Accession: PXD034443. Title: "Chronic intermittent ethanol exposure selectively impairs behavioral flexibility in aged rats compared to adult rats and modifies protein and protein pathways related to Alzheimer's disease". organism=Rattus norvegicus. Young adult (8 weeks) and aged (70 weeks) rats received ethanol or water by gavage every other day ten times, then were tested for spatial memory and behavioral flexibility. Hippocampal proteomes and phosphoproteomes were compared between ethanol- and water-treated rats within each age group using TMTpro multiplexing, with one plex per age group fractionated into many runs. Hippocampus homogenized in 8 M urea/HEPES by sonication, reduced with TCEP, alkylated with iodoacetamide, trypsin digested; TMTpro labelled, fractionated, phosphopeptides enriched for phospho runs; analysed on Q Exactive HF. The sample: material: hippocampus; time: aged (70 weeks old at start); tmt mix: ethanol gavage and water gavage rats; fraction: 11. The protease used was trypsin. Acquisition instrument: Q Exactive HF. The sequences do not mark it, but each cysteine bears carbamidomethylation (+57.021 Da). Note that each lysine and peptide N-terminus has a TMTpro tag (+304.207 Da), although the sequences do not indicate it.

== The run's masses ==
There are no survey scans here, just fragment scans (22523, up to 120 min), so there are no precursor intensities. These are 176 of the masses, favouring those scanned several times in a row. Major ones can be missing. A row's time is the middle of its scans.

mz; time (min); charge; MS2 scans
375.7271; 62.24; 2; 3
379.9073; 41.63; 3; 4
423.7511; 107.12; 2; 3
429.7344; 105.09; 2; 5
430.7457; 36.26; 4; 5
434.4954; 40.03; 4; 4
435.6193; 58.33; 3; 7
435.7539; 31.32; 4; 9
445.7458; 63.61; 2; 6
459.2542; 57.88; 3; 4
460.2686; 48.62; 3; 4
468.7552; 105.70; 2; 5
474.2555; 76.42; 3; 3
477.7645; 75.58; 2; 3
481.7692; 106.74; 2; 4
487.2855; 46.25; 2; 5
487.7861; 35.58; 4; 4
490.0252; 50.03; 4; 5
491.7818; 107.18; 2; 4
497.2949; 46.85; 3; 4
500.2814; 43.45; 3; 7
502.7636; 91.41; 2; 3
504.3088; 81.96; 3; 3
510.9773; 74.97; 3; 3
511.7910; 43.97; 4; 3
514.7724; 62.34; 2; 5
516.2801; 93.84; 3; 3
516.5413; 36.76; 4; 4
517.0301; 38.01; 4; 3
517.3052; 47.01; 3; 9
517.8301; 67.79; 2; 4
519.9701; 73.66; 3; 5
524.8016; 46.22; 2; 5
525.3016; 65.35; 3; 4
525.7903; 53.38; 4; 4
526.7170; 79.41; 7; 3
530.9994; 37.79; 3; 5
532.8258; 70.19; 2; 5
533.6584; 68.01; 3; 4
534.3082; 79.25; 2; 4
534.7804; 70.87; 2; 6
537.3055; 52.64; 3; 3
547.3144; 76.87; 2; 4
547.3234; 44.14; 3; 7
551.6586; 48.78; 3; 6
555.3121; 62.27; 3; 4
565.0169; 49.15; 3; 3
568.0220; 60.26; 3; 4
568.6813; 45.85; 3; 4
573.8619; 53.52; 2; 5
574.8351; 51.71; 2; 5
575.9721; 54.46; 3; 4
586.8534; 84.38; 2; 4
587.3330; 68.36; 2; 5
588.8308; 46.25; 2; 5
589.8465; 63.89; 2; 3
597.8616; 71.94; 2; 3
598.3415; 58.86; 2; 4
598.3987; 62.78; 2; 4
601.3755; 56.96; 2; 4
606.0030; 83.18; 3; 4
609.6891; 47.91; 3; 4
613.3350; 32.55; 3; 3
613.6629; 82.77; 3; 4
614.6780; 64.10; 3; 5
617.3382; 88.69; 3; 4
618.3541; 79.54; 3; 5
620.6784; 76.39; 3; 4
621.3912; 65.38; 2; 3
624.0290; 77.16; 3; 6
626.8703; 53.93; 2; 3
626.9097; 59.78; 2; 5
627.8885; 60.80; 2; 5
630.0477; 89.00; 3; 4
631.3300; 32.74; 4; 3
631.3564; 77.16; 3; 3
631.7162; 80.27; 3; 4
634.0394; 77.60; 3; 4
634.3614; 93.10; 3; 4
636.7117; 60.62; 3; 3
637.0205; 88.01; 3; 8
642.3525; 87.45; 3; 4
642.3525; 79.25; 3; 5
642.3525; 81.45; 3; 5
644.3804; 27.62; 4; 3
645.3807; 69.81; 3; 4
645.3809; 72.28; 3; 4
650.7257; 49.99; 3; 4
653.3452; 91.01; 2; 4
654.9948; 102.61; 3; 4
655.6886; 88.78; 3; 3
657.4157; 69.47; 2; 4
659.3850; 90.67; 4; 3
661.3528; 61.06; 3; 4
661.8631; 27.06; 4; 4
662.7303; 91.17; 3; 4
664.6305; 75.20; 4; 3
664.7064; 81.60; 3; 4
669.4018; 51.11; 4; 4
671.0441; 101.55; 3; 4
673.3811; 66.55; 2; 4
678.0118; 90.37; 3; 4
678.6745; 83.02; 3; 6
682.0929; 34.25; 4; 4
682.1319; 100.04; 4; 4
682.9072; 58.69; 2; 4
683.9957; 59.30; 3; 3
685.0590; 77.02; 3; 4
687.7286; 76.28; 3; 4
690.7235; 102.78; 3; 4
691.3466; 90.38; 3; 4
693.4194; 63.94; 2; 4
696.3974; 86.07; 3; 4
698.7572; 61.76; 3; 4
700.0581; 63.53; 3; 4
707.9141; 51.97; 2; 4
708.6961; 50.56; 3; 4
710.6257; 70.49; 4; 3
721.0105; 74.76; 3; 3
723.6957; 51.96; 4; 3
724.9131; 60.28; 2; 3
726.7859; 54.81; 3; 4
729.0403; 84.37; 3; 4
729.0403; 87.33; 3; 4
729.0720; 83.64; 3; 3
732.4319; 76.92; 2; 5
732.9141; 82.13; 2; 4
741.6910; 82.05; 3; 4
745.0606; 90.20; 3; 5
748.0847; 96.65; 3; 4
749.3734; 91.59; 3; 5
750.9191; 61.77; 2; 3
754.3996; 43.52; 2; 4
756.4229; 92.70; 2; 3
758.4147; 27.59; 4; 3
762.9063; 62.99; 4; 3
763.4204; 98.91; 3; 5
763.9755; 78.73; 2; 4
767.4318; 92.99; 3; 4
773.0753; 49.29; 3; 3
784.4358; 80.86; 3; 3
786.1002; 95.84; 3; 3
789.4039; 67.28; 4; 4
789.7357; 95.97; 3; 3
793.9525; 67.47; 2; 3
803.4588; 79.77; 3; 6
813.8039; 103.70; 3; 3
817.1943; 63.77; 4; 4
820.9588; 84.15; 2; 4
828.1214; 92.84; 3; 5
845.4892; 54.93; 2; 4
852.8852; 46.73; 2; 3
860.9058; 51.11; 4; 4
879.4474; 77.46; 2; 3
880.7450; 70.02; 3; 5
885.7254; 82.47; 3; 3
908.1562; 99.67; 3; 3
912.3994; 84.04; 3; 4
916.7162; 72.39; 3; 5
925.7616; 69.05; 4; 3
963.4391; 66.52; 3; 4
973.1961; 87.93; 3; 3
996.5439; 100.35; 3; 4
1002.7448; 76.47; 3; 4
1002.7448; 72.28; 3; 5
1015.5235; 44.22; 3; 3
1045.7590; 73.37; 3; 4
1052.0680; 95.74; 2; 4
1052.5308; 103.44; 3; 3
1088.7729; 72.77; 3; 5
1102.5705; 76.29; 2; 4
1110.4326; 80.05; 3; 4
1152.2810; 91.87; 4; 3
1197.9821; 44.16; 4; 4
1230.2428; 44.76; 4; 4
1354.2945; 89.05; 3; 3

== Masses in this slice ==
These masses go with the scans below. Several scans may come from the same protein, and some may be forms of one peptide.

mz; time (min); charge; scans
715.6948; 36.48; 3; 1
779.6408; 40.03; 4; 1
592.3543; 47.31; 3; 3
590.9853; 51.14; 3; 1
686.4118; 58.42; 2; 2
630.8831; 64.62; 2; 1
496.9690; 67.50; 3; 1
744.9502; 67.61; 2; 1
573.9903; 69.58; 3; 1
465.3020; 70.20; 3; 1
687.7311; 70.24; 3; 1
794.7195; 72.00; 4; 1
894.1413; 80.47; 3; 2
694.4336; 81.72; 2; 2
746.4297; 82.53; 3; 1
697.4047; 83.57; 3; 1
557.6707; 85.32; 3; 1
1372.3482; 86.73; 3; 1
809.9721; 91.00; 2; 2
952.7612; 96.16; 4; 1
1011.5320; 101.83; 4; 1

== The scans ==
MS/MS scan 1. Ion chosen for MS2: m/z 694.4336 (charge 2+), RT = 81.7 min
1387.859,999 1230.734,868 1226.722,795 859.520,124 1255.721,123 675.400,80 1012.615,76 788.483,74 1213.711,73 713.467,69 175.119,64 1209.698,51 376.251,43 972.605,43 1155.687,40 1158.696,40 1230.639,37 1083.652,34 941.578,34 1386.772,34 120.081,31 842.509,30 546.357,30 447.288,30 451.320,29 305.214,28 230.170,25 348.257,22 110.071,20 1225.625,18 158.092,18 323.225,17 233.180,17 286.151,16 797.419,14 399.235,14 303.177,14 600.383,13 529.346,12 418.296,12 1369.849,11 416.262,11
Peptide call: AAVELALLGAR
Reliability: 99%
Source protein: [F-actin]-monooxygenase MICAL1 (Mical1, D3ZBP4)
Ion assignments:
1387.859,999(p) 1230.734,868(?) 1226.722,795(?) 859.520,124(b6) 1255.721,123(?) 675.400,80(b4) 1012.615,76(y10) 788.483,74(b5) 1213.711,73(?) 713.467,69(y7) 175.119,64(y1) 1209.698,51(?) 376.251,43(b1) 972.605,43(b7) 1155.687,40(?) 1158.696,40(?) 1230.639,37(?) 1083.652,34(?) 941.578,34(y9) 1386.772,34(?) 120.081,31(?) 842.509,30(y8) 546.357,30(b3) 447.288,30(b2) 451.320,29(?) 305.214,28(tag ion) 230.170,25(?) 348.257,22(a1) 110.071,20(?) 1225.625,18(?) 158.092,18(y1-NH3) 323.225,17(?) 233.180,17(?) 286.151,16(y3-NH3) 797.419,14(?) 399.235,14(y4-NH3) 303.177,14(y3) 600.383,13(y6) 529.346,12(y5) 418.296,12(?) 1369.849,11(?) 416.262,11(y4)

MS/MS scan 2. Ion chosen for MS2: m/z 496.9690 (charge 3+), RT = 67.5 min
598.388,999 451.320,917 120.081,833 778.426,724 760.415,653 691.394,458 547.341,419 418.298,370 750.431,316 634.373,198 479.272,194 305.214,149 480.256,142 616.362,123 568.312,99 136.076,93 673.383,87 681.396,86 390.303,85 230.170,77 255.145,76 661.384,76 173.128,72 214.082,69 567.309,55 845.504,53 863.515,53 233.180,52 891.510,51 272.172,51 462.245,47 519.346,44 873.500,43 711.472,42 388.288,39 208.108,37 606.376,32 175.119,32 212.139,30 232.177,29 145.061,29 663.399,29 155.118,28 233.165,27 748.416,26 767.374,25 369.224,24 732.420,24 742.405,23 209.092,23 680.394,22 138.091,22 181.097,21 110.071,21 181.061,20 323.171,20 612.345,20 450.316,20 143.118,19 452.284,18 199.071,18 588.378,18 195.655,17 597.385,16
Peptide call: LESGSIFK
Reliability: 99%
Source protein: a variant or close relative of G1 to S phase transition 1 (Gspt1, M0RC00)
Ion assignments:
598.388,999(y2) 451.320,917(y1) 120.081,833(immonium F) 778.426,724(b5) 760.415,653(b5-H2O) 691.394,458(b4) 547.341,419(b2) 418.298,370(b1) 750.431,316(a5) 634.373,198(b3) 479.272,194(?) 305.214,149(tag ion) 480.256,142(?) 616.362,123(b3-H2O) 568.312,99(?) 136.076,93(?) 673.383,87(b4-H2O) 681.396,86(?) 390.303,85(a1) 230.170,77(?) 255.145,76(?) 661.384,76(?) 173.128,72(?) 214.082,69(?) 567.309,55(?) 845.504,53(?) 863.515,53(a6) 233.180,52(?) 891.510,51(b6) 272.172,51(?) 462.245,47(?) 519.346,44(a2) 873.500,43(b6-H2O) 711.472,42(y3) 388.288,39(?) 208.108,37(?) 606.376,32(a3) 175.119,32(?) 212.139,30(?) 232.177,29(?) 145.061,29(internal SG) 663.399,29(a4) 155.118,28(?) 233.165,27(?) 748.416,26(?) 767.374,25(?) 369.224,24(?) 732.420,24(?) 742.405,23(?) 209.092,23(?) 680.394,22(?) 138.091,22(?) 181.097,21(?) 110.071,21(?) 181.061,20(?) 323.171,20(?) 612.345,20(?) 450.316,20(?) 143.118,19(?) 452.284,18(?) 199.071,18(?) 588.378,18(?) 195.655,17(?) 597.385,16(?)

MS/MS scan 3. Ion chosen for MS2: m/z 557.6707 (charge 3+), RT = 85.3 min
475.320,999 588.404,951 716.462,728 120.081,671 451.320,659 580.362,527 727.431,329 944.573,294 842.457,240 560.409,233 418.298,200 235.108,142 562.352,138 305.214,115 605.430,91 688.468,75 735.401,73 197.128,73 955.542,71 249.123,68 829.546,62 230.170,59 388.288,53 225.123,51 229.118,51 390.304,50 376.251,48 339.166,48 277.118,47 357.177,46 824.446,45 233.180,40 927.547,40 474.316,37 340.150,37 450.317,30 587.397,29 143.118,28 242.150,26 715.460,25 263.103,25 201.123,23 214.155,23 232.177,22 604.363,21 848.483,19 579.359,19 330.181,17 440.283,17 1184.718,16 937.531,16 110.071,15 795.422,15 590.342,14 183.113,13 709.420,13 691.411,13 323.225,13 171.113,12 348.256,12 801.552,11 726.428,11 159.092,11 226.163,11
Peptide call: LGIQLDFEK
Reliability: 99%
Source protein: Structural maintenance of chromosomes protein 1A (Smc1a, Q9Z1M9)
Ion assignments:
475.320,999(b2) 588.404,951(b3) 716.462,728(b4) 120.081,671(immonium F) 451.320,659(y1) 580.362,527(y2) 727.431,329(y3) 944.573,294(b6) 842.457,240(y4) 560.409,233(a3) 418.298,200(b1) 235.108,142(internal DF-CO) 562.352,138(y2-H2O) 305.214,115(tag ion) 605.430,91(?) 688.468,75(a4) 735.401,73(?) 197.128,73(?) 955.542,71(y5) 249.123,68(internal FE-CO) 829.546,62(b5) 230.170,59(?) 388.288,53(?) 225.123,51(?) 229.118,51(internal LD) 390.304,50(a1) 376.251,48(?) 339.166,48(?) 277.118,47(internal FE) 357.177,46(internal QLD) 824.446,45(y4-H2O) 233.180,40(?) 927.547,40(b6-NH3) 474.316,37(?) 340.150,37(?) 450.317,30(?) 587.397,29(?) 143.118,28(internal GI-CO) 242.150,26(internal IQ) 715.460,25(?) 263.103,25(internal DF) 201.123,23(internal LD-CO) 214.155,23(internal IQ-CO) 232.177,22(?) 604.363,21(?) 848.483,19(?) 579.359,19(?) 330.181,17(?) 440.283,17(?) 1184.718,16(?) 937.531,16(y5-H2O) 110.071,15(?) 795.422,15(?) 590.342,14(?) 183.113,13(?) 709.420,13(y3-H2O) 691.411,13(?) 323.225,13(?) 171.113,12(internal GI) 348.256,12(?) 801.552,11(a5) 726.428,11(?) 159.092,11(?) 226.163,11(y1^2)

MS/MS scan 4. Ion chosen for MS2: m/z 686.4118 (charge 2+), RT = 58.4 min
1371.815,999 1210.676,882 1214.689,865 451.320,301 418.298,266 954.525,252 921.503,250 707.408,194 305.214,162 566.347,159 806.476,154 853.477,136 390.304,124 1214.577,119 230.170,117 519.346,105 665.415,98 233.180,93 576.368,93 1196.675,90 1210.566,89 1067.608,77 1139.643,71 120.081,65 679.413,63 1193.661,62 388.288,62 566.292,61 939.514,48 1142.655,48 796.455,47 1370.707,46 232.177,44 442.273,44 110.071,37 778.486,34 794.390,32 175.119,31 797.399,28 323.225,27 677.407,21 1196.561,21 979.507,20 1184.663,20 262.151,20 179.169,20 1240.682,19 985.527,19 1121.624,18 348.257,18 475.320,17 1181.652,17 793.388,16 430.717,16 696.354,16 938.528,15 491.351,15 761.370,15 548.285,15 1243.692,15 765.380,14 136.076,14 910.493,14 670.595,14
Peptide call: LTGMVDK
Reliability: 99%
Source protein: G1 to S phase transition 1 (Gspt1, M0RC00)
Ion assignments:
1371.815,999(p) 1210.676,882(?) 1214.689,865(?) 451.320,301(y1) 418.298,266(b1) 954.525,252(y6) 921.503,250(b6) 707.408,194(b4) 305.214,162(tag ion) 566.347,159(y2) 806.476,154(b5) 853.477,136(y5) 390.304,124(a1) 1214.577,119(?) 230.170,117(?) 519.346,105(b2) 665.415,98(y3) 233.180,93(?) 576.368,93(b3) 1196.675,90(?) 1210.566,89(?) 1067.608,77(?) 1139.643,71(?) 120.081,65(?) 679.413,63(a4) 1193.661,62(?) 388.288,62(?) 566.292,61(?) 939.514,48(?) 1142.655,48(?) 796.455,47(y4) 1370.707,46(?) 232.177,44(?) 442.273,44(?) 110.071,37(?) 778.486,34(a5) 794.390,32(?) 175.119,31(?) 797.399,28(?) 323.225,27(?) 677.407,21(p-H2O^2) 1196.561,21(?) 979.507,20(?) 1184.663,20(?) 262.151,20(?) 179.169,20(?) 1240.682,19(?) 985.527,19(?) 1121.624,18(?) 348.257,18(?) 475.320,17(?) 1181.652,17(?) 793.388,16(?) 430.717,16(?) 696.354,16(?) 938.528,15(?) 491.351,15(a2) 761.370,15(?) 548.285,15(?) 1243.692,15(?) 765.380,14(?) 136.076,14(?) 910.493,14(?) 670.595,14(?)

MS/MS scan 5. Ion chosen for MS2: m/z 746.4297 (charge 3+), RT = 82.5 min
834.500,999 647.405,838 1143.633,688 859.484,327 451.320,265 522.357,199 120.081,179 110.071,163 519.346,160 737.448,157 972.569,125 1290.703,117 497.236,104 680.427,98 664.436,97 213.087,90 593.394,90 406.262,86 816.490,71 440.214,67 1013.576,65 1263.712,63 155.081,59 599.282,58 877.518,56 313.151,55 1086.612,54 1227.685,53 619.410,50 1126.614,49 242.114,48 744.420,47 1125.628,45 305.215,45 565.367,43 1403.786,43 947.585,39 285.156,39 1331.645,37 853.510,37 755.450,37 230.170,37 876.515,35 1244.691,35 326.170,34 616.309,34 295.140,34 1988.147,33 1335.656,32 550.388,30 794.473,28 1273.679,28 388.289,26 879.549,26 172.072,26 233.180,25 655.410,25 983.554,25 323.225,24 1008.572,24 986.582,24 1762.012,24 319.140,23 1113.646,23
Peptide call: TIQPDLNGFIPGSAAK
Reliability: 99%
Source protein: RALBP1 associated Eps domain containing 1 (Reps1, A0ABK0LDV5)
Ion assignments:
834.500,999(y6) 647.405,838(b3) 1143.633,688(b8) 859.484,327(b5) 451.320,265(y1) 522.357,199(y2) 120.081,179(immonium F) 110.071,163(?) 519.346,160(b2) 737.448,157(y5) 972.569,125(b6) 1290.703,117(b9) 497.236,104(internal PDLNG) 680.427,98(y4) 664.436,97(?) 213.087,90(internal PD) 593.394,90(y3) 406.262,86(b1) 816.490,71(y6-H2O) 440.214,67(internal PDLN) 1013.576,65(?) 1263.712,63(?) 155.081,59(internal PG) 599.282,58(?) 877.518,56(?) 313.151,55(internal PGSA) 1086.612,54(b7) 1227.685,53(?) 619.410,50(a3) 1126.614,49(b8-NH3) 242.114,48(internal PGS) 744.420,47(?) 1125.628,45(b8-H2O) 305.215,45(tag ion) 565.367,43(?) 1403.786,43(b10) 947.585,39(y7) 285.156,39(internal LNG) 1331.645,37(?) 853.510,37(?) 755.450,37(?) 230.170,37(?) 876.515,35(?) 1244.691,35(?) 326.170,34(internal PDL) 616.309,34(?) 295.140,34(?) 1988.147,33(?) 1335.656,32(?) 550.388,30(?) 794.473,28(?) 1273.679,28(b9-NH3) 388.289,26(?) 879.549,26(?) 172.072,26(internal NG) 233.180,25(?) 655.410,25(?) 983.554,25(?) 323.225,24(?) 1008.572,24(?) 986.582,24(?) 1762.012,24(?) 319.140,23(internal NGF) 1113.646,23(?)

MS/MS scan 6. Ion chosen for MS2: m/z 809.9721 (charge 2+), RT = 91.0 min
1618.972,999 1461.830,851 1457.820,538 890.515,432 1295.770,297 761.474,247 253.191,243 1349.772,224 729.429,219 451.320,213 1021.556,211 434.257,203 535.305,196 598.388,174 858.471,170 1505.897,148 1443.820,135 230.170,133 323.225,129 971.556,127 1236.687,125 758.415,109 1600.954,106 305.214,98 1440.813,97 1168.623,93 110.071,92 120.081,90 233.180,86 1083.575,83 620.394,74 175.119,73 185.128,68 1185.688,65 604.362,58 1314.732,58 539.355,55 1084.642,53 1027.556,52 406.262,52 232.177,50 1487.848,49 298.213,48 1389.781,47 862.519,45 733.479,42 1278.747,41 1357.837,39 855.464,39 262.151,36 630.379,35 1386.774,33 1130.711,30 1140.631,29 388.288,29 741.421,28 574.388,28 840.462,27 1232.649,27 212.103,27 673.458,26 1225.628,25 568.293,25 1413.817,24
Peptide call: ETLLEMFK
Reliability: 99%
Source protein: Threonine--tRNA ligase 1, cytoplasmic (Tars1, Q5XHY5)
Ion assignments:
1618.972,999(?) 1461.830,851(?) 1457.820,538(?) 890.515,432(b5) 1295.770,297(?) 761.474,247(b4) 253.191,243(?) 1349.772,224(?) 729.429,219(y3) 451.320,213(y1) 1021.556,211(b6) 434.257,203(b1) 535.305,196(b2) 598.388,174(y2) 858.471,170(y4) 1505.897,148(?) 1443.820,135(?) 230.170,133(?) 323.225,129(?) 971.556,127(y5) 1236.687,125(?) 758.415,109(?) 1600.954,106(?) 305.214,98(tag ion) 1440.813,97(?) 1168.623,93(b7) 110.071,92(?) 120.081,90(immonium F) 233.180,86(?) 1083.575,83(?) 620.394,74(a3) 175.119,73(?) 185.128,68(?) 1185.688,65(y7) 604.362,58(?) 1314.732,58(?) 539.355,55(?) 1084.642,53(y6) 1027.556,52(?) 406.262,52(a1) 232.177,50(?) 1487.848,49(?) 298.213,48(?) 1389.781,47(?) 862.519,45(a5) 733.479,42(a4) 1278.747,41(?) 1357.837,39(?) 855.464,39(?) 262.151,36(?) 630.379,35(b3-H2O) 1386.774,33(?) 1130.711,30(?) 1140.631,29(a7) 388.288,29(?) 741.421,28(?) 574.388,28(?) 840.462,27(y4-H2O) 1232.649,27(?) 212.103,27(?) 673.458,26(?) 1225.628,25(?) 568.293,25(?) 1413.817,24(?)

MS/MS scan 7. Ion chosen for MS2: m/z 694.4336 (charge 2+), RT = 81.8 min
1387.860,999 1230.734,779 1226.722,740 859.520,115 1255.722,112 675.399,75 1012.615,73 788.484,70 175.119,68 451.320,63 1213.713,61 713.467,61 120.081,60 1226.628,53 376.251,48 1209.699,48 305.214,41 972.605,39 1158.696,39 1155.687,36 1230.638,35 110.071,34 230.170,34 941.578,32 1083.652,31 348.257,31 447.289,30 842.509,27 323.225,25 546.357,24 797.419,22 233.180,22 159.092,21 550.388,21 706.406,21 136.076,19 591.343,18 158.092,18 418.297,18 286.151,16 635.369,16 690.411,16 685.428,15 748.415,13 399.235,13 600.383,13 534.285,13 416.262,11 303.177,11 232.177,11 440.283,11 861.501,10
The same precursor as scan 1 and at about the same time. Shared peaks include scan 1's y1, y3, y4, y6, y7, y8, y9 and y10.
Peptide call: AAVELALLGAR
Reliability: 99%
Source protein: [F-actin]-monooxygenase MICAL1 (Mical1, D3ZBP4)
Ion assignments:
1387.860,999(p) 1230.734,779(?) 1226.722,740(?) 859.520,115(b6) 1255.722,112(?) 675.399,75(b4) 1012.615,73(y10) 788.484,70(b5) 175.119,68(y1) 451.320,63(?) 1213.713,61(?) 713.467,61(y7) 120.081,60(?) 1226.628,53(?) 376.251,48(b1) 1209.699,48(?) 305.214,41(tag ion) 972.605,39(b7) 1158.696,39(?) 1155.687,36(?) 1230.638,35(?) 110.071,34(?) 230.170,34(?) 941.578,32(y9) 1083.652,31(?) 348.257,31(a1) 447.289,30(b2) 842.509,27(y8) 323.225,25(?) 546.357,24(b3) 797.419,22(?) 233.180,22(?) 159.092,21(?) 550.388,21(?) 706.406,21(?) 136.076,19(?) 591.343,18(?) 158.092,18(y1-NH3) 418.297,18(?) 286.151,16(y3-NH3) 635.369,16(?) 690.411,16(?) 685.428,15(p-H2O^2) 748.415,13(?) 399.235,13(y4-NH3) 600.383,13(y6) 534.285,13(?) 416.262,11(y4) 303.177,11(y3) 232.177,11(?) 440.283,11(?) 861.501,10(?)

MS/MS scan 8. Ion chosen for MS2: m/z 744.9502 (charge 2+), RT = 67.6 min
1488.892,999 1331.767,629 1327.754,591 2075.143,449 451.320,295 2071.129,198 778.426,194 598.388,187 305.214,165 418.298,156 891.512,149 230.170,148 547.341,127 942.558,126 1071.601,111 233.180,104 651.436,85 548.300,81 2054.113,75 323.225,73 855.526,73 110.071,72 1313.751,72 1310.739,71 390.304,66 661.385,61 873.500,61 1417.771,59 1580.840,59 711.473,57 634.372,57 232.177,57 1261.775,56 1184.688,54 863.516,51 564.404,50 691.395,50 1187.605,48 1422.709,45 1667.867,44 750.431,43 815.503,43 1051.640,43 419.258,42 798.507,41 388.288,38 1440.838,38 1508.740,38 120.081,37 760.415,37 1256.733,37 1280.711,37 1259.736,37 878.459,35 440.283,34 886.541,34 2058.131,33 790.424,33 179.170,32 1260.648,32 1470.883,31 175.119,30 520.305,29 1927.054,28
The same neutral mass as scan 2, at another charge and at about the same time. Recurring here: that scan's b2, b3, b4, b5, b6, y1, y2 and y3.
Peptide call: LESGSIFK
Reliability: 99%
Source protein: a variant or close relative of G1 to S phase transition 1 (Gspt1, M0RC00)
Ion assignments:
1488.892,999(p) 1331.767,629(?) 1327.754,591(?) 2075.143,449(?) 451.320,295(y1) 2071.129,198(?) 778.426,194(b5) 598.388,187(y2) 305.214,165(tag ion) 418.298,156(b1) 891.512,149(b6) 230.170,148(?) 547.341,127(b2) 942.558,126(y6) 1071.601,111(y7) 233.180,104(?) 651.436,85(?) 548.300,81(?) 2054.113,75(?) 323.225,73(?) 855.526,73(y5) 110.071,72(?) 1313.751,72(?) 1310.739,71(?) 390.304,66(a1) 661.385,61(?) 873.500,61(b6-H2O) 1417.771,59(?) 1580.840,59(?) 711.473,57(y3) 634.372,57(b3) 232.177,57(?) 1261.775,56(?) 1184.688,54(?) 863.516,51(a6) 564.404,50(?) 691.395,50(b4) 1187.605,48(?) 1422.709,45(?) 1667.867,44(?) 750.431,43(a5) 815.503,43(?) 1051.640,43(?) 419.258,42(y5-H2O^2) 798.507,41(y4) 388.288,38(?) 1440.838,38(?) 1508.740,38(?) 120.081,37(immonium F) 760.415,37(b5-H2O) 1256.733,37(?) 1280.711,37(?) 1259.736,37(?) 878.459,35(?) 440.283,34(?) 886.541,34(?) 2058.131,33(?) 790.424,33(?) 179.170,32(?) 1260.648,32(?) 1470.883,31(?) 175.119,30(?) 520.305,29(?) 1927.054,28(?)

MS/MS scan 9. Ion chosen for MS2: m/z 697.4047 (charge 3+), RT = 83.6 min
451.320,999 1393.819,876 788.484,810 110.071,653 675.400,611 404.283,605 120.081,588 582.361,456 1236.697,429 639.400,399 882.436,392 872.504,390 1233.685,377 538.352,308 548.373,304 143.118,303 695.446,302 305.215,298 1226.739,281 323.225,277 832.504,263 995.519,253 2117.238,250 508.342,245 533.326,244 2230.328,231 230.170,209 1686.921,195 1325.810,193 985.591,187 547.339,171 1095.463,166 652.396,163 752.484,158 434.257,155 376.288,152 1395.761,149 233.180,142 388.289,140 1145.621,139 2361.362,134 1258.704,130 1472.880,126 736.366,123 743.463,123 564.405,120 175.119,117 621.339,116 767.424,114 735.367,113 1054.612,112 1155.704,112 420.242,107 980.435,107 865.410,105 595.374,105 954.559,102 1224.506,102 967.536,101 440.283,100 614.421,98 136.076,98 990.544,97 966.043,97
Peptide call: VPLEELCLHIMK
Reliability: 99%
Source protein: ATP-dependent RNA helicase DHX29 (Dhx29, D3ZHW0)
Ion assignments:
451.320,999(y1) 1393.819,876(?) 788.484,810(?) 110.071,653(immonium H) 675.400,611(?) 404.283,605(b1) 120.081,588(?) 582.361,456(y2) 1236.697,429(?) 639.400,399(?) 882.436,392(?) 872.504,390(b5) 1233.685,377(?) 538.352,308(?) 548.373,304(?) 143.118,303(?) 695.446,302(y3) 305.215,298(tag ion) 1226.739,281(?) 323.225,277(?) 832.504,263(y4) 995.519,253(?) 2117.238,250(?) 508.342,245(?) 533.326,244(?) 2230.328,231(?) 230.170,209(?) 1686.921,195(y11) 1325.810,193(?) 985.591,187(b6) 547.339,171(?) 1095.463,166(?) 652.396,163(?) 752.484,158(?) 434.257,155(?) 376.288,152(a1) 1395.761,149(b9) 233.180,142(?) 388.289,140(?) 1145.621,139(b7) 2361.362,134(?) 1258.704,130(b8) 1472.880,126(?) 736.366,123(?) 743.463,123(b4) 564.405,120(?) 175.119,117(?) 621.339,116(?) 767.424,114(?) 735.367,113(?) 1054.612,112(?) 1155.704,112(?) 420.242,107(?) 980.435,107(?) 865.410,105(?) 595.374,105(?) 954.559,102(?) 1224.506,102(?) 967.536,101(?) 440.283,100(?) 614.421,98(b3) 136.076,98(?) 990.544,97(?) 966.043,97(?)

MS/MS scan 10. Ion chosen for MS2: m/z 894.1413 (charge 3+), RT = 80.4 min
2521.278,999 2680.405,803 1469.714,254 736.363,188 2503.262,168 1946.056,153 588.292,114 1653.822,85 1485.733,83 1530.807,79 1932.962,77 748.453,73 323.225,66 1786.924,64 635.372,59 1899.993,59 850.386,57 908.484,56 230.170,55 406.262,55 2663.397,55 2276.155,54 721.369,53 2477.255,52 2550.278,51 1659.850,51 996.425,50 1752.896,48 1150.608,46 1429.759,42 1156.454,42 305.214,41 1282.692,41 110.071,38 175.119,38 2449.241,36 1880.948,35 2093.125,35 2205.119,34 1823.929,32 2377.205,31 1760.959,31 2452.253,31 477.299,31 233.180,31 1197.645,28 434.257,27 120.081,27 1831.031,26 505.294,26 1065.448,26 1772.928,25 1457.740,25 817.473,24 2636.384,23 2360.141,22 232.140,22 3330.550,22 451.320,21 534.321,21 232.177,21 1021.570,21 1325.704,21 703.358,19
Peptide call: TAGTICLETFKDFPQMGR
Reliability: 99%
Source protein: G1 to S phase transition 1 (Gspt1, M0RC00)
Ion assignments:
2521.278,999(?) 2680.405,803(p) 1469.714,254(?) 736.363,188(?) 2503.262,168(?) 1946.056,153(b12) 588.292,114(y5) 1653.822,85(?) 1485.733,83(?) 1530.807,79(y10) 1932.962,77(y13) 748.453,73(b5) 323.225,66(?) 1786.924,64(?) 635.372,59(b4) 1899.993,59(?) 850.386,57(y7) 908.484,56(b6) 230.170,55(?) 406.262,55(b1) 2663.397,55(?) 2276.155,54(?) 721.369,53(?) 2477.255,52(?) 2550.278,51(?) 1659.850,51(y11) 996.425,50(?) 1752.896,48(?) 1150.608,46(b8) 1429.759,42(y9) 1156.454,42(?) 305.214,41(tag ion) 1282.692,41(y8) 110.071,38(?) 175.119,38(y1) 2449.241,36(?) 1880.948,35(?) 2093.125,35(b13) 2205.119,34(?) 1823.929,32(?) 2377.205,31(?) 1760.959,31(?) 2452.253,31(?) 477.299,31(b2) 233.180,31(?) 1197.645,28(?) 434.257,27(?) 120.081,27(immonium F) 1831.031,26(b11) 505.294,26(?) 1065.448,26(?) 1772.928,25(y12) 1457.740,25(?) 817.473,24(?) 2636.384,23(?) 2360.141,22(?) 232.140,22(y2) 3330.550,22(?) 451.320,21(?) 534.321,21(b3) 232.177,21(?) 1021.570,21(b7) 1325.704,21(?) 703.358,19(?)

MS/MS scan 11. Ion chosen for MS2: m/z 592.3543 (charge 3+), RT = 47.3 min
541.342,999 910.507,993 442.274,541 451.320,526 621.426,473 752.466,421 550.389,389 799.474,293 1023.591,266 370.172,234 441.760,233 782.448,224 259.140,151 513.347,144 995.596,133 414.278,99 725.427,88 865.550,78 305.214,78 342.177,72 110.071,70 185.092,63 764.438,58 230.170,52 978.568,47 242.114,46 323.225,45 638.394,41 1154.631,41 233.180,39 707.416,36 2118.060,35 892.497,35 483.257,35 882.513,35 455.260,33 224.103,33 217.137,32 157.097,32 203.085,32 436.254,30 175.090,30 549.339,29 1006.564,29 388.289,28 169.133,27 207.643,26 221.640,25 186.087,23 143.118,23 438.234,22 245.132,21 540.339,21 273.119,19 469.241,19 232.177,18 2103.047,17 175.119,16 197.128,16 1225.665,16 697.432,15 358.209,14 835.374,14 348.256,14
Peptide call: HVPSGQIMAVK
Reliability: 99%
Source protein: mitogen-activated protein kinase kinase (Map2k6, A0ABK0M3C5)
Ion assignments:
541.342,999(b2) 910.507,993(b6) 442.274,541(b1) 451.320,526(y1) 621.426,473(y3) 752.466,421(y4) 550.389,389(y2) 799.474,293(?) 1023.591,266(b7) 370.172,234(internal PSGQ) 441.760,233(?) 782.448,224(b5) 259.140,151(?) 513.347,144(a2) 995.596,133(a7) 414.278,99(a1) 725.427,88(b4) 865.550,78(y5) 305.214,78(tag ion) 342.177,72(?) 110.071,70(immonium H) 185.092,63(internal PS) 764.438,58(b5-H2O) 230.170,52(?) 978.568,47(?) 242.114,46(internal PSG) 323.225,45(?) 638.394,41(b3) 1154.631,41(b8) 233.180,39(?) 707.416,36(b4-H2O) 2118.060,35(?) 892.497,35(b6-H2O) 483.257,35(internal PSGQI) 882.513,35(a6) 455.260,33(?) 224.103,33(internal PSG-H2O) 217.137,32(internal IM-CO) 157.097,32(internal PS-CO) 203.085,32(internal MA) 436.254,30(?) 175.090,30(internal MA-CO) 549.339,29(?) 1006.564,29(b7-NH3) 388.289,28(?) 169.133,27(internal VP-CO) 207.643,26(?) 221.640,25(b1^2) 186.087,23(internal GQ) 143.118,23(?) 438.234,22(?) 245.132,21(internal IM) 540.339,21(?) 273.119,19(internal SGQ) 469.241,19(?) 232.177,18(?) 2103.047,17(?) 175.119,16(?) 197.128,16(internal VP) 1225.665,16(b9) 697.432,15(a4) 358.209,14(?) 835.374,14(?) 348.256,14(?)

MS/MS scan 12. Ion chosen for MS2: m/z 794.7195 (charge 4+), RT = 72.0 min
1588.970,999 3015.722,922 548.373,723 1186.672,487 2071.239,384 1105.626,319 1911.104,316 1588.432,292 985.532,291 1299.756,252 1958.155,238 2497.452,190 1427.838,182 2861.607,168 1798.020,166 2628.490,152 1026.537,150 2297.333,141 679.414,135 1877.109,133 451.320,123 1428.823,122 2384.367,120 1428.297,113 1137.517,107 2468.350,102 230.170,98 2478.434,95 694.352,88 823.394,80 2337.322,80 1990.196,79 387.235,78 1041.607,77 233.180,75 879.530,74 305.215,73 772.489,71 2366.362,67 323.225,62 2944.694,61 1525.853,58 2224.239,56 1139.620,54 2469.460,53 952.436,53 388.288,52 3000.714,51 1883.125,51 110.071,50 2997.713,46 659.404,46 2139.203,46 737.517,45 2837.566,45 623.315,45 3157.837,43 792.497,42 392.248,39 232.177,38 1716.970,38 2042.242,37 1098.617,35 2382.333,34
Peptide call: KNGYDLPEKLPESLMPK
Reliability: 99%
Source protein: RALBP1 associated Eps domain containing 1 (Reps1, A0ABK0LDV5)
Ion assignments:
1588.970,999(?) 3015.722,922(?) 548.373,723(y2) 1186.672,487(b5) 2071.239,384(b10) 1105.626,319(y7) 1911.104,316(?) 1588.432,292(p^2) 985.532,291(?) 1299.756,252(b6) 1958.155,238(b9) 2497.452,190(b14) 1427.838,182(?) 2861.607,168(?) 1798.020,166(?) 2628.490,152(b15) 1026.537,150(?) 2297.333,141(b12) 679.414,135(y3) 1877.109,133(y11) 451.320,123(y1) 1428.823,122(?) 2384.367,120(b13) 1428.297,113(?) 1137.517,107(?) 2468.350,102(?) 230.170,98(?) 2478.434,95(?) 694.352,88(?) 823.394,80(?) 2337.322,80(?) 1990.196,79(y12) 387.235,78(?) 1041.607,77(?) 233.180,75(?) 879.530,74(y5) 305.215,73(tag ion) 772.489,71(internal LPEK) 2366.362,67(b13-H2O) 323.225,62(?) 2944.694,61(?) 1525.853,58(b8) 2224.239,56(?) 1139.620,54(?) 2469.460,53(a14) 952.436,53(?) 388.288,52(?) 3000.714,51(?) 1883.125,51(?) 110.071,50(?) 2997.713,46(?) 659.404,46(internal PEK) 2139.203,46(?) 737.517,45(b1) 2837.566,45(?) 623.315,45(?) 3157.837,43(?) 792.497,42(y4) 392.248,39(?) 232.177,38(?) 1716.970,38(?) 2042.242,37(?) 1098.617,35(?) 2382.333,34(?)

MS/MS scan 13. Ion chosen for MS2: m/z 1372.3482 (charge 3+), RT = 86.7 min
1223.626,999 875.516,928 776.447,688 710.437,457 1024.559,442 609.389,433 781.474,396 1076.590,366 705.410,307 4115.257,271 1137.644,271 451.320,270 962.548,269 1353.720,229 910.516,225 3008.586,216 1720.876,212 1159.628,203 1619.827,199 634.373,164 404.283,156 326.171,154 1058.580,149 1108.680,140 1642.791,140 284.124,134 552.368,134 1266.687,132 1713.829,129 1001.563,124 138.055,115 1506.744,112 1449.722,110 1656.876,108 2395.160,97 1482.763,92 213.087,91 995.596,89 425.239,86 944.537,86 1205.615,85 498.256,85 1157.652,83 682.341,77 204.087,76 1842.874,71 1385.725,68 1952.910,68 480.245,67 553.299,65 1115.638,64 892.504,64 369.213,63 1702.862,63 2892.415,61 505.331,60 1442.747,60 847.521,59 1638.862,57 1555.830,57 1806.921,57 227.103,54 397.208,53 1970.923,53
Peptide call: VTEAAVSNM[Oxidation]PEGLTPDLVQEACESELNEATGTK
Reliability: 99%
Source protein: Reticulon-4 (Rtn4, Q9JK11)
Ion assignments:
1223.626,999(b9) 875.516,928(b6) 776.447,688(b5) 710.437,457(y4) 1024.559,442(y7) 609.389,433(y3) 781.474,396(y5) 1076.590,366(b8) 705.410,307(b4) 4115.257,271(?) 1137.644,271(y8) 451.320,270(y1) 962.548,269(b7) 1353.720,229(y10) 910.516,225(y6) 3008.586,216(?) 1720.876,212(b14) 1159.628,203(b9-CH4SO) 1619.827,199(b13) 634.373,164(b3) 404.283,156(b1) 326.171,154(internal PDL) 1058.580,149(b8-H2O) 1108.680,140(?) 1642.791,140(y12) 284.124,134(internal PEG) 552.368,134(y2) 1266.687,132(y9) 1713.829,129(y13) 1001.563,124(?) 138.055,115(?) 1506.744,112(b12) 1449.722,110(b11) 1656.876,108(b14-CH4SO) 2395.160,97(y19) 1482.763,92(y11) 213.087,91(internal PD) 995.596,89(?) 425.239,86(internal PDLV) 944.537,86(b7-H2O) 1205.615,85(b9-H2O) 498.256,85(internal PEGLT) 1157.652,83(?) 682.341,77(internal PDLVQE) 204.087,76(?) 1842.874,71(y14) 1385.725,68(b11-CH4SO) 1952.910,68(y15-H2O) 480.245,67(?) 553.299,65(internal PDLVQ) 1115.638,64(?) 892.504,64(y6-H2O) 369.213,63(internal GLTP) 1702.862,63(b14-H2O) 2892.415,61(y24) 505.331,60(b2) 1442.747,60(b12-CH4SO) 847.521,59(a6) 1638.862,57(?) 1555.830,57(b13-CH4SO) 1806.921,57(?) 227.103,54(internal PE) 397.208,53(internal PEGL) 1970.923,53(y15)

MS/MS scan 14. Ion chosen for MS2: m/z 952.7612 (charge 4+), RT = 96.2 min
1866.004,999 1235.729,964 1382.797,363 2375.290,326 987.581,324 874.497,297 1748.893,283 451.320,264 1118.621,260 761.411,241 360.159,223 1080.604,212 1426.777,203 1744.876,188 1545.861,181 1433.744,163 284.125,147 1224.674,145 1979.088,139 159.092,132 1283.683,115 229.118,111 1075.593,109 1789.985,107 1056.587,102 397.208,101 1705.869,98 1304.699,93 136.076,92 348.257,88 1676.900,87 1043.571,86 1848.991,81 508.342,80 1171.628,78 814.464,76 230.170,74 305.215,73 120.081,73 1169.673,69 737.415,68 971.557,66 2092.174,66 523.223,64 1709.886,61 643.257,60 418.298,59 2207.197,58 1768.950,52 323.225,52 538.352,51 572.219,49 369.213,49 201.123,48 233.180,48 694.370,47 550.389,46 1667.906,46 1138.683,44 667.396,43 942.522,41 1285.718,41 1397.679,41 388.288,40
Peptide call: INNDLLMWEPADLLPTSTTAARPPGSSGFK
Reliability: 99%
Source protein: Autophagy related 2A (Atg2a, A0A8I6A310)
Ion assignments:
1866.004,999(y16) 1235.729,964(?) 1382.797,363(?) 2375.290,326(y21) 987.581,324(b6) 874.497,297(b5) 1748.893,283(?) 451.320,264(y1) 1118.621,260(b7) 761.411,241(b4) 360.159,223(?) 1080.604,212(y8) 1426.777,203(?) 1744.876,188(?) 1545.861,181(?) 1433.744,163(b9) 284.125,147(internal PAD) 1224.674,145(?) 1979.088,139(y17) 159.092,132(immonium W) 1283.683,115(?) 229.118,111(internal DL) 1075.593,109(?) 1789.985,107(?) 1056.587,102(?) 397.208,101(internal PADL) 1705.869,98(?) 1304.699,93(b8) 136.076,92(?) 348.257,88(?) 1676.900,87(?) 1043.571,86(?) 1848.991,81(y16-NH3) 508.342,80(?) 1171.628,78(?) 814.464,76(?) 230.170,74(?) 305.215,73(tag ion) 120.081,73(immonium F) 1169.673,69(?) 737.415,68(?) 971.557,66(?) 2092.174,66(y18) 523.223,64(?) 1709.886,61(?) 643.257,60(?) 418.298,59(b1) 2207.197,58(y19) 1768.950,52(y15) 323.225,52(?) 538.352,51(?) 572.219,49(?) 369.213,49(?) 201.123,48(internal DL-CO) 233.180,48(?) 694.370,47(?) 550.389,46(?) 1667.906,46(y14) 1138.683,44(?) 667.396,43(?) 942.522,41(?) 1285.718,41(?) 1397.679,41(?) 388.288,40(?)

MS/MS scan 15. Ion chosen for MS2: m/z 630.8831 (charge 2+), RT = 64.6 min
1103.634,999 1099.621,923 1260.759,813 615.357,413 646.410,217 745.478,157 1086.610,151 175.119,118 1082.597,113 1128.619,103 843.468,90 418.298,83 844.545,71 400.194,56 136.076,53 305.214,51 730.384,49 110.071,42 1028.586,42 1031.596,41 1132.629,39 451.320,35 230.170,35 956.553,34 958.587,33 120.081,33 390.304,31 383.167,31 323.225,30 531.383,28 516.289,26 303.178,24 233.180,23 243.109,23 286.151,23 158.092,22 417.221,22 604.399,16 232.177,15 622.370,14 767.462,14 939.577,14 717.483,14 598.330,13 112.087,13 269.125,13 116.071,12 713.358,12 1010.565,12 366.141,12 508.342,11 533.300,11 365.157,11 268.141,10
Peptide call: LLDVVNQR
Reliability: 99%
Source protein: [F-actin]-monooxygenase MICAL1 (Mical1, D3ZBP4)
Ion assignments:
1103.634,999(?) 1099.621,923(?) 1260.759,813(p) 615.357,413(y5) 646.410,217(b3) 745.478,157(b4) 1086.610,151(?) 175.119,118(y1) 1082.597,113(?) 1128.619,103(?) 843.468,90(y7) 418.298,83(b1) 844.545,71(b5) 400.194,56(y3-NH3) 136.076,53(?) 305.214,51(tag ion) 730.384,49(y6) 110.071,42(?) 1028.586,42(?) 1031.596,41(?) 1132.629,39(?) 451.320,35(?) 230.170,35(?) 956.553,34(?) 958.587,33(b6) 120.081,33(?) 390.304,31(a1) 383.167,31(?) 323.225,30(?) 531.383,28(b2) 516.289,26(y4) 303.178,24(y2) 233.180,23(?) 243.109,23(?) 286.151,23(y2-NH3) 158.092,22(y1-NH3) 417.221,22(y3) 604.399,16(?) 232.177,15(?) 622.370,14(p-NH3^2) 767.462,14(?) 939.577,14(?) 717.483,14(a4) 598.330,13(y5-NH3) 112.087,13(immonium R-NH3) 269.125,13(?) 116.071,12(?) 713.358,12(y6-NH3) 1010.565,12(?) 366.141,12(?) 508.342,11(?) 533.300,11(?) 365.157,11(?) 268.141,10(?)

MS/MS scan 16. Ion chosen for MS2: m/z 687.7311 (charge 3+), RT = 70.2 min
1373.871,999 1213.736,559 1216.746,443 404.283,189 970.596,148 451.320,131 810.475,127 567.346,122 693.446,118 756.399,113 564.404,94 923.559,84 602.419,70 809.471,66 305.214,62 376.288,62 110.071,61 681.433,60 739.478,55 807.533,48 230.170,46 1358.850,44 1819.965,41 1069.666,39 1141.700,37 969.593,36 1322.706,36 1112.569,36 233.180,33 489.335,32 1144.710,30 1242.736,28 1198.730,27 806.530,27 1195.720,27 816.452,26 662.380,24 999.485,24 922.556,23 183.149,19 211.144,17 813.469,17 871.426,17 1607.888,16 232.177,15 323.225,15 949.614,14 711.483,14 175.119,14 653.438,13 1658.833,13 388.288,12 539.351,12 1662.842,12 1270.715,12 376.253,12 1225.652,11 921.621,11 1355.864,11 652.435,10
Peptide call: ALLHPLLQDPIEQNR
Reliability: 90%
Source protein: Nephrocystin 4 (Nphp4, G3V9Y6)
Ion assignments:
1373.871,999(?) 1213.736,559(?) 1216.746,443(?) 404.283,189(?) 970.596,148(?) 451.320,131(?) 810.475,127(?) 567.346,122(?) 693.446,118(?) 756.399,113(y6) 564.404,94(?) 923.559,84(?) 602.419,70(b3) 809.471,66(?) 305.214,62(tag ion) 376.288,62(?) 110.071,61(immonium H) 681.433,60(?) 739.478,55(b4) 807.533,48(?) 230.170,46(?) 1358.850,44(?) 1819.965,41(?) 1069.666,39(?) 1141.700,37(?) 969.593,36(?) 1322.706,36(y11) 1112.569,36(y9) 233.180,33(?) 489.335,32(b2) 1144.710,30(?) 1242.736,28(?) 1198.730,27(?) 806.530,27(?) 1195.720,27(?) 816.452,26(?) 662.380,24(?) 999.485,24(y8) 922.556,23(?) 183.149,19(?) 211.144,17(?) 813.469,17(?) 871.426,17(y7) 1607.888,16(?) 232.177,15(?) 323.225,15(?) 949.614,14(b6) 711.483,14(a4) 175.119,14(y1) 653.438,13(?) 1658.833,13(?) 388.288,12(?) 539.351,12(?) 1662.842,12(?) 1270.715,12(?) 376.253,12(b1) 1225.652,11(y10) 921.621,11(a6) 1355.864,11(?) 652.435,10(?)

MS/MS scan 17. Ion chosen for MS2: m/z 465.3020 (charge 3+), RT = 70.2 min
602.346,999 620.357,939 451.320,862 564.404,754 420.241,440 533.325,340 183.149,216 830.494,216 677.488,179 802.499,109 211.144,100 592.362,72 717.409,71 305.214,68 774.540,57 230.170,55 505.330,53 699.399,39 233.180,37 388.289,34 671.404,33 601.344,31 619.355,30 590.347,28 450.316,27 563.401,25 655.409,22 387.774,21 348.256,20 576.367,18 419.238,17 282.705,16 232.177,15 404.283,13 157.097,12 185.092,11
Peptide call: DISPLLK
Reliability: 25%
Also possible: DLSPLLK - 25%; DISPILK - 25%; DLSPLIK - 25%
Source protein: Adenine phosphoribosyltransferase (Aprt, P36972) (or a close relative)
Ion assignments (top candidate):
602.346,999(b3-H2O) 620.357,939(b3) 451.320,862(y1) 564.404,754(y2) 420.241,440(b1) 533.325,340(b2) 183.149,216(internal PL-CO) 830.494,216(b5) 677.488,179(y3) 802.499,109(a5) 211.144,100(internal PL) 592.362,72(a3) 717.409,71(b4) 305.214,68(tag ion) 774.540,57(y4) 230.170,55(?) 505.330,53(a2) 699.399,39(b4-H2O) 233.180,37(?) 388.289,34(?) 671.404,33(?) 601.344,31(?) 619.355,30(?) 590.347,28(?) 450.316,27(?) 563.401,25(?) 655.409,22(?) 387.774,21(y4^2) 348.256,20(?) 576.367,18(?) 419.238,17(?) 282.705,16(y2^2) 232.177,15(?) 404.283,13(?) 157.097,12(internal SP-CO) 185.092,11(internal SP)

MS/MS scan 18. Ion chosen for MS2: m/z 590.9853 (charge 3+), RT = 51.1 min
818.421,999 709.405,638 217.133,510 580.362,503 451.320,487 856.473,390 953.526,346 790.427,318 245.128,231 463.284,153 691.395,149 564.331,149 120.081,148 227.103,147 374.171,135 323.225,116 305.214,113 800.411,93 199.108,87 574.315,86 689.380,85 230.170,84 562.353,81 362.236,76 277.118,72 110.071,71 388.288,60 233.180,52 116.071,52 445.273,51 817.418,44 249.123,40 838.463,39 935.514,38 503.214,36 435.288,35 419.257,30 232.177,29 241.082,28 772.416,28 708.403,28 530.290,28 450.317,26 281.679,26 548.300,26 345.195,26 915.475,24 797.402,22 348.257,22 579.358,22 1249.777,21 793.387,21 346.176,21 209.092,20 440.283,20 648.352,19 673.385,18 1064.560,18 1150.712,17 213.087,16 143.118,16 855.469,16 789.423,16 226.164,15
Peptide call: GTEPEPFEEK
Reliability: 99%
Source protein: Large ribosomal subunit protein uL2m (Mrpl2, Q498T4)
Ion assignments:
818.421,999(b5) 709.405,638(y3) 217.133,510(internal PF-CO) 580.362,503(y2) 451.320,487(y1) 856.473,390(y4) 953.526,346(y5) 790.427,318(a5) 245.128,231(internal PF) 463.284,153(b2) 691.395,149(y3-H2O) 564.331,149(a3) 120.081,148(immonium F) 227.103,147(internal EP) 374.171,135(internal EPF) 323.225,116(?) 305.214,113(tag ion) 800.411,93(b5-H2O) 199.108,87(internal EP-CO) 574.315,86(b3-H2O) 689.380,85(b4) 230.170,84(?) 562.353,81(y2-H2O) 362.236,76(b1) 277.118,72(internal FE) 110.071,71(?) 388.288,60(?) 233.180,52(?) 116.071,52(?) 445.273,51(b2-H2O) 817.418,44(?) 249.123,40(internal FE-CO) 838.463,39(y4-H2O) 935.514,38(y5-H2O) 503.214,36(internal EPFE) 435.288,35(a2) 419.257,30(?) 232.177,29(?) 241.082,28(?) 772.416,28(?) 708.403,28(?) 530.290,28(?) 450.317,26(?) 281.679,26(y2-H2O^2) 548.300,26(?) 345.195,26(?) 915.475,24(b6) 797.402,22(?) 348.257,22(?) 579.358,22(?) 1249.777,21(?) 793.387,21(?) 346.176,21(?) 209.092,20(internal EP-H2O) 440.283,20(?) 648.352,19(?) 673.385,18(?) 1064.560,18(y6-H2O) 1150.712,17(?) 213.087,16(?) 143.118,16(?) 855.469,16(?) 789.423,16(?) 226.164,15(y1^2)

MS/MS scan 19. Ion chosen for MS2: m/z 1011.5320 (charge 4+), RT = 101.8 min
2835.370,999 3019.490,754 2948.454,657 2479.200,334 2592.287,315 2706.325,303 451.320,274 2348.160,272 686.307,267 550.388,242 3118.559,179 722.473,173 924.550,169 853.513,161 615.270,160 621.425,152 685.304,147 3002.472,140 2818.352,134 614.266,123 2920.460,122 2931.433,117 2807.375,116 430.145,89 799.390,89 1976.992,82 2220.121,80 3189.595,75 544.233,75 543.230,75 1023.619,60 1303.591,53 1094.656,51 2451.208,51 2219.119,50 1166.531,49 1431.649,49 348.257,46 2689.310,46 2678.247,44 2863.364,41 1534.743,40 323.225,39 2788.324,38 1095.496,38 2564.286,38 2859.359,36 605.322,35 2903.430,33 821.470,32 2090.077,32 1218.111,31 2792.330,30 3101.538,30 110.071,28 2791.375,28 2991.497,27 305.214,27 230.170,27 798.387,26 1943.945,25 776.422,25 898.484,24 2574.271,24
Peptide call: GQDMETEAHQNKLEEMINELAVAMTAVK
Reliability: 99%
Source protein: Transmembrane emp24 domain-containing protein 2 (Tmed2, Q63524)
Ion assignments:
2835.370,999(?) 3019.490,754(?) 2948.454,657(?) 2479.200,334(?) 2592.287,315(?) 2706.325,303(?) 451.320,274(y1) 2348.160,272(?) 686.307,267(?) 550.388,242(y2) 3118.559,179(?) 722.473,173(y4) 924.550,169(y6) 853.513,161(y5) 615.270,160(?) 621.425,152(y3) 685.304,147(?) 3002.472,140(b21-H2O) 2818.352,134(b19-H2O) 614.266,123(?) 2920.460,122(?) 2931.433,117(b20-H2O) 2807.375,116(?) 430.145,89(?) 799.390,89(?) 1976.992,82(?) 2220.121,80(b14) 3189.595,75(?) 544.233,75(?) 543.230,75(?) 1023.619,60(y7) 1303.591,53(b9) 1094.656,51(y8) 2451.208,51(?) 2219.119,50(?) 1166.531,49(b8) 1431.649,49(b10) 348.257,46(?) 2689.310,46(b18-H2O) 2678.247,44(?) 2863.364,41(?) 1534.743,40(?) 323.225,39(?) 2788.324,38(?) 1095.496,38(b7) 2564.286,38(?) 2859.359,36(?) 605.322,35(b3) 2903.430,33(?) 821.470,32(?) 2090.077,32(?) 1218.111,31(?) 2792.330,30(?) 3101.538,30(b22-H2O) 110.071,28(immonium H) 2791.375,28(?) 2991.497,27(?) 305.214,27(tag ion) 230.170,27(?) 798.387,26(?) 1943.945,25(?) 776.422,25(?) 898.484,24(?) 2574.271,24(?)

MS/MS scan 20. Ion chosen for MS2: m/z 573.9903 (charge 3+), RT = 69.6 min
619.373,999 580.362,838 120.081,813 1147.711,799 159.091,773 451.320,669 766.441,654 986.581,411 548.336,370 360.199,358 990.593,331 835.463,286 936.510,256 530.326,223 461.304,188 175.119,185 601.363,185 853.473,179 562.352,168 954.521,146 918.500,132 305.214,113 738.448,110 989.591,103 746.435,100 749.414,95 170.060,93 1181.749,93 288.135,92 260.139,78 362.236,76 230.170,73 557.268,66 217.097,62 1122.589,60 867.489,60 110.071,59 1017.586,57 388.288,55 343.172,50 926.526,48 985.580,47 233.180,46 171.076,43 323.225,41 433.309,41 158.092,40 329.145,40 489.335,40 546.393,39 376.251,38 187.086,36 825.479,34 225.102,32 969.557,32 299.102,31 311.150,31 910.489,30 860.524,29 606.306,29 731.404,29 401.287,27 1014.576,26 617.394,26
Peptide call: GVSAFSTWEK
Reliability: 99%
Source protein: Transcription elongation regulator 1 (Tcerg1, A0ABK0LU61)
Ion assignments:
619.373,999(b4) 580.362,838(y2) 120.081,813(immonium F) 1147.711,799(?) 159.091,773(immonium W) 451.320,669(y1) 766.441,654(b5) 986.581,411(?) 548.336,370(b3) 360.199,358(?) 990.593,331(?) 835.463,286(b6-H2O) 936.510,256(b7-H2O) 530.326,223(b3-H2O) 461.304,188(b2) 175.119,185(?) 601.363,185(b4-H2O) 853.473,179(b6) 562.352,168(y2-H2O) 954.521,146(b7) 918.500,132(?) 305.214,113(tag ion) 738.448,110(a5) 989.591,103(?) 746.435,100(?) 749.414,95(y3-NH3) 170.060,93(?) 1181.749,93(?) 288.135,92(internal TW) 260.139,78(internal TW-CO) 362.236,76(b1) 230.170,73(?) 557.268,66(?) 217.097,62(?) 1122.589,60(b8-H2O) 867.489,60(y4) 110.071,59(?) 1017.586,57(?) 388.288,55(?) 343.172,50(?) 926.526,48(a7) 985.580,47(?) 233.180,46(?) 171.076,43(?) 323.225,41(?) 433.309,41(a2) 158.092,40(?) 329.145,40(?) 489.335,40(?) 546.393,39(?) 376.251,38(?) 187.086,36(?) 825.479,34(a6) 225.102,32(?) 969.557,32(?) 299.102,31(?) 311.150,31(?) 910.489,30(?) 860.524,29(?) 606.306,29(?) 731.404,29(?) 401.287,27(?) 1014.576,26(?) 617.394,26(?)

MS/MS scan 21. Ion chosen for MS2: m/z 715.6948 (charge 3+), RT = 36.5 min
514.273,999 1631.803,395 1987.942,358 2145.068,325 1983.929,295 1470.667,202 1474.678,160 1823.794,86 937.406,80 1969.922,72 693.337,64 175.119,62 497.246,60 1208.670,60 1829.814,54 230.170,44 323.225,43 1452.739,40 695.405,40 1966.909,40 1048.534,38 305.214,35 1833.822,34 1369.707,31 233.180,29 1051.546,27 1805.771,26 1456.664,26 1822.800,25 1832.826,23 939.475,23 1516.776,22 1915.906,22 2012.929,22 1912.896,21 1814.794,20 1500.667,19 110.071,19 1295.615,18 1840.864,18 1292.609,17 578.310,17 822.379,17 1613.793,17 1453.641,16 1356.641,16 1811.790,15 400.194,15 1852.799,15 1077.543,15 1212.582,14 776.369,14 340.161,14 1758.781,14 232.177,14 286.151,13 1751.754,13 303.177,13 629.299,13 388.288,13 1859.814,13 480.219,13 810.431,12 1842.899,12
Peptide call: GSEDEDKFDPNQR
Reliability: 99%
Source protein: ATP-dependent RNA helicase DHX29 (Dhx29, D3ZHW0)
Ion assignments:
514.273,999(y4) 1631.803,395(b9) 1987.942,358(?) 2145.068,325(p) 1983.929,295(?) 1470.667,202(?) 1474.678,160(?) 1823.794,86(?) 937.406,80(b6) 1969.922,72(?) 693.337,64(b4) 175.119,62(y1) 497.246,60(y4-NH3) 1208.670,60(y7) 1829.814,54(?) 230.170,44(?) 323.225,43(?) 1452.739,40(y9) 695.405,40(internal DKF) 1966.909,40(?) 1048.534,38(?) 305.214,35(tag ion) 1833.822,34(?) 1369.707,31(b7) 233.180,29(?) 1051.546,27(?) 1805.771,26(?) 1456.664,26(?) 1822.800,25(?) 1832.826,23(?) 939.475,23(?) 1516.776,22(b8) 1915.906,22(?) 2012.929,22(?) 1912.896,21(?) 1814.794,20(?) 1500.667,19(?) 110.071,19(?) 1295.615,18(?) 1840.864,18(?) 1292.609,17(?) 578.310,17(b3) 822.379,17(b5) 1613.793,17(b9-H2O) 1453.641,16(?) 1356.641,16(?) 1811.790,15(?) 400.194,15(y3-NH3) 1852.799,15(?) 1077.543,15(?) 1212.582,14(?) 776.369,14(y6) 340.161,14(internal PNQ) 1758.781,14(?) 232.177,14(?) 286.151,13(y2-NH3) 1751.754,13(?) 303.177,13(y2) 629.299,13(y5) 388.288,13(?) 1859.814,13(?) 480.219,13(?) 810.431,12(internal DKFD) 1842.899,12(b11)

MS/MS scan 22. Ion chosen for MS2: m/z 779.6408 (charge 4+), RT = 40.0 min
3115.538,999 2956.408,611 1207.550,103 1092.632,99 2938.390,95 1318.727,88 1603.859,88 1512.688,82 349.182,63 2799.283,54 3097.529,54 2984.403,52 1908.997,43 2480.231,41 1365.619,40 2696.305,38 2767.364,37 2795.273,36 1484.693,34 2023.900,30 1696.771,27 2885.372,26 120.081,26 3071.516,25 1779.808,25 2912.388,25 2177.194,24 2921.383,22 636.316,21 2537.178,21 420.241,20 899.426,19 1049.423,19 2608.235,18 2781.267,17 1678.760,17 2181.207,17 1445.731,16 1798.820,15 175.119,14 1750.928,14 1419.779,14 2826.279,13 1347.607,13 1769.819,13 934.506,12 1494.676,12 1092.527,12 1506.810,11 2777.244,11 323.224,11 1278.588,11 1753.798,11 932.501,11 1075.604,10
Peptide call: DSEGRNEDASFPSTPEPVKDSSR
Reliability: 99%
Source protein: Reticulon-4 (Rtn4, Q9JK11)
Ion assignments:
3115.538,999(p) 2956.408,611(?) 1207.550,103(b8) 1092.632,99(y7) 2938.390,95(?) 1318.727,88(y9) 1603.859,88(y12) 1512.688,82(b11) 349.182,63(y3) 2799.283,54(?) 3097.529,54(?) 2984.403,52(?) 1908.997,43(y15) 2480.231,41(y20) 1365.619,40(b10) 2696.305,38(y22) 2767.364,37(b20) 2795.273,36(?) 1484.693,34(a11) 2023.900,30(b16) 1696.771,27(b13) 2885.372,26(?) 120.081,26(immonium F) 3071.516,25(?) 1779.808,25(b14-H2O) 2912.388,25(?) 2177.194,24(?) 2921.383,22(?) 636.316,21(b3) 2537.178,21(?) 420.241,20(b1) 899.426,19(?) 1049.423,19(?) 2608.235,18(?) 2781.267,17(?) 1678.760,17(b13-H2O) 2181.207,17(?) 1445.731,16(?) 1798.820,15(?) 175.119,14(y1) 1750.928,14(y13) 1419.779,14(y10) 2826.279,13(?) 1347.607,13(b10-H2O) 1769.819,13(?) 934.506,12(?) 1494.676,12(b11-H2O) 1092.527,12(b7) 1506.810,11(y11) 2777.244,11(?) 323.224,11(?) 1278.588,11(b9) 1753.798,11(?) 932.501,11(?) 1075.604,10(y7-NH3)

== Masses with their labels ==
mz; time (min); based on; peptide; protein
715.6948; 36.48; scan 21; GSEDEDKFDPNQR; Dhx29
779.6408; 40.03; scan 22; DSEGRNEDASFPSTPEPVKDSSR; Rtn4
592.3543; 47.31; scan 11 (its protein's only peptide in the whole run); HVPSGQIMAVK; Map2k6 (rests on one peptide)
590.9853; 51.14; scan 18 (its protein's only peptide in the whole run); GTEPEPFEEK; Mrpl2 (rests on one peptide)
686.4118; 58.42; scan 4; LTGMVDK; Gspt1
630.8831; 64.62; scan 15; LLDVVNQR; Mical1
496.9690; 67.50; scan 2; LESGSIFK; a variant or close relative of Gspt1
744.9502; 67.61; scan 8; LESGSIFK; a variant or close relative of Gspt1
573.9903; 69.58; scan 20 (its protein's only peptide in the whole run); GVSAFSTWEK; Tcerg1 (rests on one peptide)
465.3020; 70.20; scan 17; DISPLLK (I or L uncertain); Aprt (or a close relative)
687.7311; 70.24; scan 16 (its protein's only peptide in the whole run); ALLHPLLQDPIEQNR; Nphp4 (rests on one peptide)
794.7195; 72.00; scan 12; KNGYDLPEKLPESLMPK; Reps1
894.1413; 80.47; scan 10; TAGTICLETFKDFPQMGR; Gspt1
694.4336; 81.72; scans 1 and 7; AAVELALLGAR; Mical1
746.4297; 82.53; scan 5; TIQPDLNGFIPGSAAK; Reps1
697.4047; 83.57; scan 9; VPLEELCLHIMK; Dhx29
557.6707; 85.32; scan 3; LGIQLDFEK; Smc1a
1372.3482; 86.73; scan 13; VTEAAVSNM[Oxidation]PEGLTPDLVQEACESELNEATGTK; Rtn4
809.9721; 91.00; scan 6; ETLLEMFK; Tars1
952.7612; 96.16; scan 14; INNDLLMWEPADLLPTSTTAARPPGSSGFK; Atg2a
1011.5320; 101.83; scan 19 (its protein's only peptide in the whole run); GQDMETEAHQNKLEEMINELAVAMTAVK; Tmed2 (rests on one peptide)

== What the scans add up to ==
- Scans 1, 7 and 15: 2 peptides of [F-actin]-monooxygenase MICAL1 (Mical1, D3ZBP4). These scans cover residues 99-109 and 1023-1030 of its 1047 residues.
- Scans 2, 4, 8 and 10: 3 peptides of G1 to S phase transition 1 (Gspt1, M0RC00) or of its close relatives.
- Scans 5 and 12: 2 peptides of RALBP1 associated Eps domain containing 1 (Reps1, A0ABK0LDV5). These scans cover residues 295-310 and 354-370 of its 796 residues.
- Scans 9 and 21: 2 peptides of ATP-dependent RNA helicase DHX29 (Dhx29, D3ZHW0). These scans cover residues 249-261 and 1013-1024 of its 1366 residues.
- Scans 13 and 22: 2 peptides of Reticulon-4 (Rtn4, Q9JK11). These scans cover residues 416-438 and 515-547 of its 1163 residues.